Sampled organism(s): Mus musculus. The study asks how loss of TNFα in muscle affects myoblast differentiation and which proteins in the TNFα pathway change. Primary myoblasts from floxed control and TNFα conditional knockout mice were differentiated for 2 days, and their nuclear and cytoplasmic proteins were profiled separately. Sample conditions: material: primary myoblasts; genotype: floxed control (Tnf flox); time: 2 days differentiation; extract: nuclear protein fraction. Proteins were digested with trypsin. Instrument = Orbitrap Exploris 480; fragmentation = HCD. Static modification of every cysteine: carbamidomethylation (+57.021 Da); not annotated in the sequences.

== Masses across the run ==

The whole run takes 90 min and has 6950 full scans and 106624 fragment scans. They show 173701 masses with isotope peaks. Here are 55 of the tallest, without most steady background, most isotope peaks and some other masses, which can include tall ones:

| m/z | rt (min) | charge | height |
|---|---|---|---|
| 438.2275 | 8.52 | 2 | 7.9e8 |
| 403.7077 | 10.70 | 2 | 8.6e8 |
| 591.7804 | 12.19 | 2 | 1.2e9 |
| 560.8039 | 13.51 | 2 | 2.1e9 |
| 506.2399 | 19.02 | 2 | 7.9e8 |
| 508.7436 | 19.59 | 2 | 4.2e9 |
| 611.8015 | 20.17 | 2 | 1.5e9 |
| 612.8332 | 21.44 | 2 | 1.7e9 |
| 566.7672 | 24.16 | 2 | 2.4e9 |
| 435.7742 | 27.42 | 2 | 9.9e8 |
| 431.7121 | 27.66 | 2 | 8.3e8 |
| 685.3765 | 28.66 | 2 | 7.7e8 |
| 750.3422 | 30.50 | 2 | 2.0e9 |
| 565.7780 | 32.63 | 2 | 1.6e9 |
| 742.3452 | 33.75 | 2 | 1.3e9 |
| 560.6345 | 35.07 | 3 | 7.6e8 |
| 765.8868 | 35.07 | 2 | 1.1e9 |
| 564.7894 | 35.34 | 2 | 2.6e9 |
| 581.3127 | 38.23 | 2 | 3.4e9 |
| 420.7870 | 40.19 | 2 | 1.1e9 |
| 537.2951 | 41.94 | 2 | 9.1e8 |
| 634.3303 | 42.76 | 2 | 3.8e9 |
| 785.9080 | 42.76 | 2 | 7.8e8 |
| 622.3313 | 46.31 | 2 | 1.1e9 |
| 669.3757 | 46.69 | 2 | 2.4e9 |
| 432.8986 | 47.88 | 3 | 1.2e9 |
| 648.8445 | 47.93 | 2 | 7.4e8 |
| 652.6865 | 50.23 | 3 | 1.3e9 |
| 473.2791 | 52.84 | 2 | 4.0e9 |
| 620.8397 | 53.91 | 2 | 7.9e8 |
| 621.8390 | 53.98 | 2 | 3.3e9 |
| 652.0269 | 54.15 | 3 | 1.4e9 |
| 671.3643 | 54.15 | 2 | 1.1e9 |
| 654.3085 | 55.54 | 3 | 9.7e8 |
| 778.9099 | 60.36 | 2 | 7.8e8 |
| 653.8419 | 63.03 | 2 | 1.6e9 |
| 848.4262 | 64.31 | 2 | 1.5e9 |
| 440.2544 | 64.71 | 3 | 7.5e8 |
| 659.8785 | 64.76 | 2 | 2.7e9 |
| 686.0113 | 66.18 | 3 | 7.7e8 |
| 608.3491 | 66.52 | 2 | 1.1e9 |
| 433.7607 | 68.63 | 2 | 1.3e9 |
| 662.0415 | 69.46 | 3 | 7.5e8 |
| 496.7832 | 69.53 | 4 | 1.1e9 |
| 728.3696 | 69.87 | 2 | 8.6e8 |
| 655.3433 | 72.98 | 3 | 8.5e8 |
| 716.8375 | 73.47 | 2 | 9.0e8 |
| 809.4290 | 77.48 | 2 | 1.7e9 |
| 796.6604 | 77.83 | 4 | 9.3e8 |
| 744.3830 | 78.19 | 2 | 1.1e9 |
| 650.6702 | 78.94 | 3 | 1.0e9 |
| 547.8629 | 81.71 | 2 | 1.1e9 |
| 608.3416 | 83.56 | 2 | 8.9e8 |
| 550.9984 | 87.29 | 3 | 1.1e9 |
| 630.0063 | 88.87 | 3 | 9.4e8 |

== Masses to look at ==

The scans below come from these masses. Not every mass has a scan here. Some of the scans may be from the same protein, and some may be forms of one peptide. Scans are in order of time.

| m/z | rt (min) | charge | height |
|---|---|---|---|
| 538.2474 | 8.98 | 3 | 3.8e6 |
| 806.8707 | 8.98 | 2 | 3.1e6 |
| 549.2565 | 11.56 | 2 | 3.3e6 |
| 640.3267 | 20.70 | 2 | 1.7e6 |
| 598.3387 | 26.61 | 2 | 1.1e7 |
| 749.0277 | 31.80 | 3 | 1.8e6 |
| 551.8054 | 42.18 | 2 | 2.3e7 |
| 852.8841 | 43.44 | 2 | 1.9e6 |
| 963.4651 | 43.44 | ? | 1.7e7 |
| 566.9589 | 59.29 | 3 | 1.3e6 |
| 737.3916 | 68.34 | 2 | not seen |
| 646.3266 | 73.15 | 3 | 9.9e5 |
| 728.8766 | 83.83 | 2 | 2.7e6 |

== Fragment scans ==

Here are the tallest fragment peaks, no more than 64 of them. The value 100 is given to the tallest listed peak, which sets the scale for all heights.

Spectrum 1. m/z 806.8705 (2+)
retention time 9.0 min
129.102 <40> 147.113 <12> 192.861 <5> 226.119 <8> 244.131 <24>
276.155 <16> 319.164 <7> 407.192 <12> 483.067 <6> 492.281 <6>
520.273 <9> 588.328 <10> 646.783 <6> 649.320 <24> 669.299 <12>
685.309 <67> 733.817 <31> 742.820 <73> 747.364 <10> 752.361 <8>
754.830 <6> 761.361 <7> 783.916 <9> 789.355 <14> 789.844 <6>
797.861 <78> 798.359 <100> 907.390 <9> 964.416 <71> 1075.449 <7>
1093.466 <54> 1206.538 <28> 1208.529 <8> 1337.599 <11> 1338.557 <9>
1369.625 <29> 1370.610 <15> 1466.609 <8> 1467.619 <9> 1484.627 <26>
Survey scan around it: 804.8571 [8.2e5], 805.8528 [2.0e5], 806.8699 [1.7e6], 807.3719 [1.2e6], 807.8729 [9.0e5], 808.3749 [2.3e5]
Best candidate: KDYLEGCGREEEK
Confidence: high, 99%
Fragment ions: 798.36: parent-NH3(2+), 797.86: parent-H2O(2+), 742.82: y12(2+), 964.42: y8, 685.31: y11(2+), 1093.47: y9, 129.10: y1-H2O, 733.82: b12(2+), 1369.63: y11, 1206.54: y10, 1484.63: y12, 649.32: b5, 244.13: b2, 276.16: y2, 147.11: y1, 669.30: b11(2+), 407.19: b3, 1337.60: b11, 747.36: y6, 1467.62: y12-NH3, 520.27: b4, 907.39: y7, 1466.61: b12, 1208.53: b10, 226.12: b2-H2O, 1075.45: y9-H2O, 492.28: a4

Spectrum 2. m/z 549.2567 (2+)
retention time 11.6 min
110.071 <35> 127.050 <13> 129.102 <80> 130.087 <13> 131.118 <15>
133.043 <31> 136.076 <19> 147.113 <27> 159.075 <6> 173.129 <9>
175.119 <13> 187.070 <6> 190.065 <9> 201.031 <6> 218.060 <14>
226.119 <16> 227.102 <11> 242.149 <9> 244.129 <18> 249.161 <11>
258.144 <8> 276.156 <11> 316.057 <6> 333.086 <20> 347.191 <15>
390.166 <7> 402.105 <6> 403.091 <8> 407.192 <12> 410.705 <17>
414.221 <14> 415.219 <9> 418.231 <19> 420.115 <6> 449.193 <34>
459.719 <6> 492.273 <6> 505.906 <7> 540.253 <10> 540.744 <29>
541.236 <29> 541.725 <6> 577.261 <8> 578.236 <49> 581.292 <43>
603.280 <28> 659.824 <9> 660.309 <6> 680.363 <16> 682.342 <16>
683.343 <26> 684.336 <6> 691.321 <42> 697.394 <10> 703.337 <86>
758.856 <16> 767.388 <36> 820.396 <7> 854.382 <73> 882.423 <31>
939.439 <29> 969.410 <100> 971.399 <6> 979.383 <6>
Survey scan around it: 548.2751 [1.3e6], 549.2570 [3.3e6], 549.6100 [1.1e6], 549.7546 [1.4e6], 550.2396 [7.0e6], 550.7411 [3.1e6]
Against scan 1, this peptide measures about 515.23 Da lighter. Shared peaks include that scan's b2 and b3. Shifted by that mass: scan 1's y8 to 449.19 (y4 here), y9 to 578.24 (y5 here), y10 to 691.32 (y6 here), y11 to 854.38 (y7 here), y12 to 969.41 (y8 here).
Best candidate: KDYLEGCGR
Confidence: high, 99%
Fragment ions: 969.41: y8, 854.38: y7, 578.24: y5, 691.32: y6, 449.19: y4, 133.04: immonium C(cam), 540.74: parent-NH3(2+), 136.08: immonium Y, 244.13: b2, 226.12: b2-H2O, 175.12: y1, 407.19: b3, 227.10: b2-NH3, 540.25: parent-H2O(2+), 390.17: b3-NH3
Likely interfering peptide: CGDSVYAAEK/2 at m/z 550.24, with 147.11: y1, 218.06: b2, 276.16: y2, 333.09: b3, 347.19: y3, 418.23: y4, 420.12: b4, 581.29: y5, 680.36: y6, 767.39: y7, 882.42: y8, 939.44: y9

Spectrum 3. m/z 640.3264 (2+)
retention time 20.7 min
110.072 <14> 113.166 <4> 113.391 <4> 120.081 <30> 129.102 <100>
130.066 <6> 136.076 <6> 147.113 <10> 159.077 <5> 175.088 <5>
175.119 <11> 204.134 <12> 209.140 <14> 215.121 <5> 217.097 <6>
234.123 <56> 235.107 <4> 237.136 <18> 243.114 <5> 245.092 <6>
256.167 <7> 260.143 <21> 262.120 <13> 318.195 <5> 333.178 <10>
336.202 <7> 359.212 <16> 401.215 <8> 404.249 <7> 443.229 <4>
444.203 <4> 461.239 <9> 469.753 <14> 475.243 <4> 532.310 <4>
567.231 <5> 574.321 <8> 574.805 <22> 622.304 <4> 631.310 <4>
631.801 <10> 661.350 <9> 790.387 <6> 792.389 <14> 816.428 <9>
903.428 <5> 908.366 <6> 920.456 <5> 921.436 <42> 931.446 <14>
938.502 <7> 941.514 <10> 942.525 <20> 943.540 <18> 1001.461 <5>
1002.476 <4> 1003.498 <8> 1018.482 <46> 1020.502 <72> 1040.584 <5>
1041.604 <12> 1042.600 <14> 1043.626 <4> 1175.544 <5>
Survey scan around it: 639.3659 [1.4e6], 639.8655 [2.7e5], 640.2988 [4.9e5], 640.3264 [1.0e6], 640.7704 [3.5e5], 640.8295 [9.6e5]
Best candidate: MKVEMEQGLSK
Confidence: high, 99%
Fragment ions: 129.10: y1-H2O, 1020.50: y9, 921.44: y8, 574.81: y10(2+), 260.14: b2, 359.21: b3, 792.39: y7, 147.11: y1, 661.35: y6, 404.25: y4, 903.43: y8-H2O, 243.11: b2-NH3, 532.31: y5, 631.31: parent-H2O(2+)

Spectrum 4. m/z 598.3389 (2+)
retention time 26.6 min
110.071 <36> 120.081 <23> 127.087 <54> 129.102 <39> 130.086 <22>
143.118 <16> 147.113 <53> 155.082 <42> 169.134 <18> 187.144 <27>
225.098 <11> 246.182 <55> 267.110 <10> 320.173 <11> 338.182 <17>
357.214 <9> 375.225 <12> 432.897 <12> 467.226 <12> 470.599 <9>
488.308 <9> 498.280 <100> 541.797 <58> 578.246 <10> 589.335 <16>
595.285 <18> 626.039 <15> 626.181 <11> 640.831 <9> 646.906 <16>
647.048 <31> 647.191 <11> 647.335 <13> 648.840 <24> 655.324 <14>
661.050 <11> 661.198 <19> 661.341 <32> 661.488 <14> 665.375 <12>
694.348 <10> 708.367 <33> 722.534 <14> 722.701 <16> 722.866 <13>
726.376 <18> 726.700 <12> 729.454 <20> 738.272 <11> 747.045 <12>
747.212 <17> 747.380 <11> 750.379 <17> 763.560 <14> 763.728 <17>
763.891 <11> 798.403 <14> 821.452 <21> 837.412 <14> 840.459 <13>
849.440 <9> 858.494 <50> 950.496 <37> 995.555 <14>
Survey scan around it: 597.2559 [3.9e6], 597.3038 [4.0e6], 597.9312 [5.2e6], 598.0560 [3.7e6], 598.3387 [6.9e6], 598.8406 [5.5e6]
Best candidate: LSHEQLLEVK
Confidence: high, 99%
Fragment ions: 498.28: y8(2+), 541.80: y9(2+), 246.18: y2, 147.11: y1, 858.49: y7, 129.10: y1-H2O, 950.50: b8, 110.07: immonium H, 708.37: b6, 130.09: y1-NH3, 821.45: b7, 729.45: y6, 595.29: b5, 338.18: b3, 589.34: parent-H2O(2+), 995.56: y8, 467.23: b4, 375.23: y3, 320.17: b3-H2O, 225.10: internal SH, 267.11: internal HE, 488.31: y4, 357.21: y3-H2O

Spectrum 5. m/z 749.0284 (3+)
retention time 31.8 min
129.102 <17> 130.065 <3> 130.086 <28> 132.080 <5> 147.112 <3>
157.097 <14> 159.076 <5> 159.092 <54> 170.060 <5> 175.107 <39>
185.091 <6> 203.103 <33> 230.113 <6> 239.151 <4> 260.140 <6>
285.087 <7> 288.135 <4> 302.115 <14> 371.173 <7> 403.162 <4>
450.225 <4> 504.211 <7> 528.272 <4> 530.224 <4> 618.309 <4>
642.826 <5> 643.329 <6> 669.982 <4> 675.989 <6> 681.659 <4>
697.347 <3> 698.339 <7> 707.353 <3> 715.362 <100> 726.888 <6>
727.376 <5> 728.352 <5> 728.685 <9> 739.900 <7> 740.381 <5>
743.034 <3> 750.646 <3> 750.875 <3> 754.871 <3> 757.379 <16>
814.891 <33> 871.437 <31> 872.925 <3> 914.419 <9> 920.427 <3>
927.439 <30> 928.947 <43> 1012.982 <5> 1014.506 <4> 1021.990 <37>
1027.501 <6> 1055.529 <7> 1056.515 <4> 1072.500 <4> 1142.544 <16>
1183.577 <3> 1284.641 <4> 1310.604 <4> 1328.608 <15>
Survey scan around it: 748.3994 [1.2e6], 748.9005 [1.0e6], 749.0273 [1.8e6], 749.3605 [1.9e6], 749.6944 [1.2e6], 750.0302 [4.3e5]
Best candidate: TTWDIDTQTQKPDPPASSEK
Confidence: high, 99%
Fragment ions: 715.36: y7, 159.09: immonium W, 928.95: y17(2+), 175.11: a2, 1021.99: y18(2+), 203.10: b2, 814.89: y15(2+), 871.44: y16(2+), 927.44: y9, 130.09: y1-NH3, 129.10: y1-H2O, 757.38: y14(2+), 302.12: internal WD, 1055.53: y10, 504.21: b4, 698.34: y7-NH3, 371.17: b3-H2O, 643.33: y12(2+) iso1, 230.11: internal TQ, 185.09: b2-H2O, 260.14: internal TW-CO, 159.08: internal AS, 642.83: y12(2+), 1012.98: y18-H2O(2+), 403.16: internal TWD, 1284.64: y12, 618.31: y6, 288.14: internal TW, 450.23: y4, 528.27: y10(2+), 681.66: y18(3+), 530.22: internal WDID, 1072.50: y19(2+), 920.43: y17-NH3(2+), 697.35: y7-H2O, 147.11: y1

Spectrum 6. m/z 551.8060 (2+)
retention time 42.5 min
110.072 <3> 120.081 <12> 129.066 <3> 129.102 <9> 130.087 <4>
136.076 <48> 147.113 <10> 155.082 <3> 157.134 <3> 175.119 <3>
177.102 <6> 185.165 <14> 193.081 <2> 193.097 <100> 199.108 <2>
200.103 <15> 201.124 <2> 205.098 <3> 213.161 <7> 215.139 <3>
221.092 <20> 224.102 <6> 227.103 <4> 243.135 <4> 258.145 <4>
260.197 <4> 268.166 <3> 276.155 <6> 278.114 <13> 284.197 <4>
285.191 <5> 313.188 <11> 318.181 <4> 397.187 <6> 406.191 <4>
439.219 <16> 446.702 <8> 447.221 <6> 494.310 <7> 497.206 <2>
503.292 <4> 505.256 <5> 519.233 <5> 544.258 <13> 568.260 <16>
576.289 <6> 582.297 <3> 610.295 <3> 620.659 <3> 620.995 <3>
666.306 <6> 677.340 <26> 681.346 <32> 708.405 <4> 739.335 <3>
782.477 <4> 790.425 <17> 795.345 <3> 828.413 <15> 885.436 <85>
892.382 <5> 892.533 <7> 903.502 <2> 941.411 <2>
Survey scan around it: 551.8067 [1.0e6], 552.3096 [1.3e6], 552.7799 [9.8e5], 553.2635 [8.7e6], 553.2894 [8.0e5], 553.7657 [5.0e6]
Best candidate: GAALITAVACR
Confidence: fairly high, 90%
Fragment ions: 677.34: y6, 790.43: y7, 200.10: b3, 313.19: b4, 576.29: y5, 505.26: y4, 285.19: a4, 406.19: y3, 175.12: y1, 129.07: b2, 903.50: y8

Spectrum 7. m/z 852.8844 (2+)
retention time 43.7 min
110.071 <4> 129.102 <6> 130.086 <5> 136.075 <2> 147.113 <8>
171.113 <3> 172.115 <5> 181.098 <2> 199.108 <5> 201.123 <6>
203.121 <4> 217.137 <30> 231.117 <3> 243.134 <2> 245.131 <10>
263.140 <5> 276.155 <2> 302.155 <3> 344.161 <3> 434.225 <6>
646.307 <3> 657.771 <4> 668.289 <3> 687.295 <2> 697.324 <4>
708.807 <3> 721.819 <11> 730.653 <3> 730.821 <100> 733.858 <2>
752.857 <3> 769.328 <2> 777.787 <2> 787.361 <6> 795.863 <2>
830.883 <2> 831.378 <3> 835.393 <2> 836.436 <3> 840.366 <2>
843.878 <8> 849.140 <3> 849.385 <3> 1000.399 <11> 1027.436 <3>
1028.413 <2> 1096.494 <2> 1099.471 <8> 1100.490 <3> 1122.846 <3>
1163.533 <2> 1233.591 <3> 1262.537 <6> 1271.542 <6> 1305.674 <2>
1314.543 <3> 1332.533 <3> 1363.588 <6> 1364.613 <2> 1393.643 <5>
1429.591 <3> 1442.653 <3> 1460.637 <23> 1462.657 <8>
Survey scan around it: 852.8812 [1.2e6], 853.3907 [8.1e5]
Best candidate: MLPTYVCATPDGTEK with a sodium ion in place of a proton (+21.982 Da); the site is not settled
Confidence: fairly high, 90%
Fragment ions: 730.82: y13(2+), 217.14: a2, 1460.64: y13, 721.82: y13-H2O(2+), 1000.40: y9, 245.13: b2, 1099.47: y10, 147.11: y1, 843.88: parent-H2O(2+), 1363.59: y12, 1271.54: b11, 434.23: y4, 787.36: y14(2+), 129.10: y1-H2O, 1262.54: y11, 199.11: internal PT, 263.14: internal YV, 130.09: y1-NH3, 668.29: y6, 171.11: internal PT-CO, 840.37: y8, 136.08: immonium Y, 181.10: internal PT-H2O, 276.16: y2, 769.33: y7

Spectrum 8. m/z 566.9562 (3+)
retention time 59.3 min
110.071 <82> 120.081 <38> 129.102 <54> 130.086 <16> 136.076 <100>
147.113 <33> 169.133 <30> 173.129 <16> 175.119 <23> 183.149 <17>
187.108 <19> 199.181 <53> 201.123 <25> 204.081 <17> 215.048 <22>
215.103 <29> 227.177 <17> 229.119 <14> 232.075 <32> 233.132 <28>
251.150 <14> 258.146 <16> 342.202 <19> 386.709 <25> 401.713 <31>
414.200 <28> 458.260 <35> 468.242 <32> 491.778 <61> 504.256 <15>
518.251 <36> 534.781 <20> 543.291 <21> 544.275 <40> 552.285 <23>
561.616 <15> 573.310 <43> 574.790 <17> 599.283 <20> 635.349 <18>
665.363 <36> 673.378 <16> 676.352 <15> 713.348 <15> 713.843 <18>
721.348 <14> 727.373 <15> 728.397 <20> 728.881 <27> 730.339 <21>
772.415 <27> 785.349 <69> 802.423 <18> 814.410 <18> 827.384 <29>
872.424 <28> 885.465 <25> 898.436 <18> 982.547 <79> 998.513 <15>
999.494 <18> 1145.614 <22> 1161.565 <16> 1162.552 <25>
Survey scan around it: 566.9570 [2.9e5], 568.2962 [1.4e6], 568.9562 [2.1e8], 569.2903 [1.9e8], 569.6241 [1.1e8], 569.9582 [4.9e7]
Best candidate: EVLESILSPGEPGDQK as its M+1 isotope
Confidence: medium, 75%
Close rivals: other (very low, 25%)
Fragment ions: 129.10: y1-H2O, 544.28: y5, 147.11: y1, 827.38: y8, 414.20: y8(2+), 201.12: a2, 730.34: y7, 342.20: b3, 130.09: y1-NH3, 258.15: y2-NH3, 229.12: b2

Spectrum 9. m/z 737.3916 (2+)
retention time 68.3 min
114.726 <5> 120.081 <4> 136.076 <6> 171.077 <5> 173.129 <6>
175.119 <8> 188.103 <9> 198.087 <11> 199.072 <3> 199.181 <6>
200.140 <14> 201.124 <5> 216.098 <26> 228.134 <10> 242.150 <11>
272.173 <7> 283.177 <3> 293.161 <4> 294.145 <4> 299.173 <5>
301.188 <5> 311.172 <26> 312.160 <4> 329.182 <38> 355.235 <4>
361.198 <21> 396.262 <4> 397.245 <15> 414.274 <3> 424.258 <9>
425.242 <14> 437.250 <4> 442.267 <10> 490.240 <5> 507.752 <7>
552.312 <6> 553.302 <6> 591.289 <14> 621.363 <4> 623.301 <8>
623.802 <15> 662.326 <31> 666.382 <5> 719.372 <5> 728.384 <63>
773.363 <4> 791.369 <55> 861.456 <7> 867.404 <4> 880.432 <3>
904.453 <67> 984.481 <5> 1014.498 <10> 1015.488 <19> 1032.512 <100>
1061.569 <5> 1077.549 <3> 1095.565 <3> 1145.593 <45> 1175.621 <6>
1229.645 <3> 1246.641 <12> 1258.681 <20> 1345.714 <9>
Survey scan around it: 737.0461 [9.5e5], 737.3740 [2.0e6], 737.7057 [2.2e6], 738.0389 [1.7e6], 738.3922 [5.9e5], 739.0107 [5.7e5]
Best candidate: QSLIQLEATEWR
Confidence: high, 99%
Fragment ions: 1032.51: y8, 904.45: y7, 728.38: parent-H2O(2+), 791.37: y6, 1145.59: y9, 329.18: b3, 662.33: y5, 216.10: b2, 311.17: b3-H2O, 361.20: y2, 1258.68: y10, 1015.49: y8-NH3, 591.29: y4, 425.24: b4-NH3, 242.15: internal IQ, 198.09: b2-H2O, 442.27: b4, 1014.50: y8-H2O, 424.26: b4-H2O, 188.10: a2, 1345.71: y11, 175.12: y1, 507.75: y8-H2O(2+), 173.13: internal SL-CO, 553.30: b5-NH3, 552.31: b5-H2O, 490.24: y3, 301.19: a3, 666.38: b6-NH3, 201.12: internal SL, 773.36: y6-H2O, 355.24: internal LIQ, 414.27: a4, 199.07: b2-NH3, 1095.57: b10-H2O
Likely interfering peptide: NLANTVTEEILEK/2 at m/z 737.39, with 228.13: b2, 299.17: b3, 861.46: y7, 1061.57: y9, 1175.62: y10

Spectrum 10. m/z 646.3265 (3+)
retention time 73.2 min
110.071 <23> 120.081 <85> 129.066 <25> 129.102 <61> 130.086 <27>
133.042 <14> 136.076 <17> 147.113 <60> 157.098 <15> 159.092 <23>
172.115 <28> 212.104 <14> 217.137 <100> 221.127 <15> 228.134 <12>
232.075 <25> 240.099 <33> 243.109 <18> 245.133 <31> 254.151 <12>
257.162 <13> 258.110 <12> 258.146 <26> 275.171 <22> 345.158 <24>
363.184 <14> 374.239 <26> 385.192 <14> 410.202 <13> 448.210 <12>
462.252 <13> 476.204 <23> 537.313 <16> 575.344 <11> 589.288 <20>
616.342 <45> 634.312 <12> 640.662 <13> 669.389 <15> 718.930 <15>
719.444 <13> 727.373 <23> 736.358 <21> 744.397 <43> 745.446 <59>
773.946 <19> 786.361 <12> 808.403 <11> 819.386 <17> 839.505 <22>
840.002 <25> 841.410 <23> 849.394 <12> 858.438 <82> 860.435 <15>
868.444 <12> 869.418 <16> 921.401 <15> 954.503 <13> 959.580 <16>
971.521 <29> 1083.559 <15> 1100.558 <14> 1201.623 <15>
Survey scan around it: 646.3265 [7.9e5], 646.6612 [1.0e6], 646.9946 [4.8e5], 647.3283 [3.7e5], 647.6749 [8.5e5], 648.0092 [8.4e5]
Best candidate: MIACLFTELNQNQVQK
Confidence: high, 99%
Fragment ions: 217.14: a2, 120.08: immonium F, 858.44: y7, 129.10: y1-H2O, 147.11: y1, 616.34: y5, 744.40: y6, 245.13: b2, 971.52: y8, 130.09: y1-NH3, 374.24: y3, 258.15: y2-NH3, 232.08: internal AC, 345.16: internal IAC, 841.41: y7-NH3, 476.20: b4, 727.37: y6-NH3, 275.17: y2, 736.36: b6, 589.29: b5, 243.11: internal NQ, 819.39: b7-H2O, 1201.62: y10, 1083.56: y9-NH3, 133.04: immonium C(cam), 1100.56: y9, 954.50: y8-NH3, 257.16: y2-H2O, 640.66: parent-NH3(3+), 228.13: internal LN

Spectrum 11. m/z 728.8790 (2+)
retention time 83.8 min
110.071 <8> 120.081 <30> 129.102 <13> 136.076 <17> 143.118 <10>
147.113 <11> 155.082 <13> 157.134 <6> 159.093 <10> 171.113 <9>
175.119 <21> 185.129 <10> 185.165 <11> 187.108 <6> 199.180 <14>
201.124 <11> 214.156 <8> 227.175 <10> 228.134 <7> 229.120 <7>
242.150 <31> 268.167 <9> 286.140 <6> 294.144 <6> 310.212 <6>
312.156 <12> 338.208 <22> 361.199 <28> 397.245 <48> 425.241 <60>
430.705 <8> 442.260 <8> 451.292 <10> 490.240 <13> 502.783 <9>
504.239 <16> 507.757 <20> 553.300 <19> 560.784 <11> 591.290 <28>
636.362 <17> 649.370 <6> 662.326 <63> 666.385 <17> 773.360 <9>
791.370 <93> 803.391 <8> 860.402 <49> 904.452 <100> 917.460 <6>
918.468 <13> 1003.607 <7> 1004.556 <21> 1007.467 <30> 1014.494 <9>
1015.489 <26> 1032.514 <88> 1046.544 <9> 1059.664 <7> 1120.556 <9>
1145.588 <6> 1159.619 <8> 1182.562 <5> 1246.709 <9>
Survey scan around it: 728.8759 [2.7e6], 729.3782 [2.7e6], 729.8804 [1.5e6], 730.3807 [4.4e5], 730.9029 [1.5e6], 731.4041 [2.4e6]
Compared with scan 9, the neutral mass is about 17.03 Da lighter. The peaks in common include scan 9's y2, y3, y4, y5, y6, y7, y8 and y9. Moved by the same mass: scan 9's b3 to 312.16, b4 to 425.24.
Best candidate: (pyro)-QSLIQLEATEWR
Confidence: high, 99%
Fragment ions: 904.45: y7, 791.37: y6, 1032.51: y8, 662.33: y5, 425.24: b4, 397.25: a4, 242.15: internal IQ, 361.20: y2, 591.29: y4, 1015.49: y8-NH3, 175.12: y1, 507.76: y8-H2O(2+), 553.30: b5, 666.39: b6, 199.18: internal LI-CO, 490.24: y3, 312.16: b3, 201.12: internal SL, 159.09: immonium W, 227.18: internal LI, 1014.49: y8-H2O, 773.36: y6-H2O, 214.16: internal IQ-CO, 1145.59: y9, 294.14: b3-H2O

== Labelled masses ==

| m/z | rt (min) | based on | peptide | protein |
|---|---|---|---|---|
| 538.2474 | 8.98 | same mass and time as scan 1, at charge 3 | KDYLEGCGREEEK | Ppp1r18 |
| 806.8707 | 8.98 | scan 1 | KDYLEGCGREEEK | Ppp1r18 |
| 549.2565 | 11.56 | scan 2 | KDYLEGCGR | Ppp1r18 |
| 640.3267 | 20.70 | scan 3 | MKVEMEQGLSK | Hk2 |
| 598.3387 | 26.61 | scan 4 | LSHEQLLEVK | Hk2 |
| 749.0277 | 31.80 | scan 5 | TTWDIDTQTQKPDPPASSEK | Ppp1r18 |
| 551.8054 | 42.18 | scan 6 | GAALITAVACR | Hk2 |
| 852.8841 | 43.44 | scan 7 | MLPTYVCATPDGTEK, carrying a sodium ion in place of a proton (+21.982 Da) at an undetermined site | Hk2 |
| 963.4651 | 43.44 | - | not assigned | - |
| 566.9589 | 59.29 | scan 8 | EVLESILSPGEPGDQK as its M+1 isotope (uncertain) | Ppp1r18, if the peptide is right |
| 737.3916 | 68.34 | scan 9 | QSLIQLEATEWR | Ppp1r18 |
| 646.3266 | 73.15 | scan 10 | MIACLFTELNQNQVQK | Hk2 |
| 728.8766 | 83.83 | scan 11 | (pyro)-QSLIQLEATEWR | Ppp1r18 |

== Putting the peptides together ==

- Scans 1, 2, 5, 9 and 11: 4 peptides of Phostensin (Ppp1r18, Q8BQ30). These scans cover residues 251-262, 270-282 and 326-345 of its 594 residues. Scan 8 may belong here too.
- Scans 3, 4, 6, 7 and 10: 5 peptides of Hexokinase-2 (Hk2, O08528). These scans cover residues 6-21, 479-488, 491-501, 511-525 and 900-910 of its 917 residues.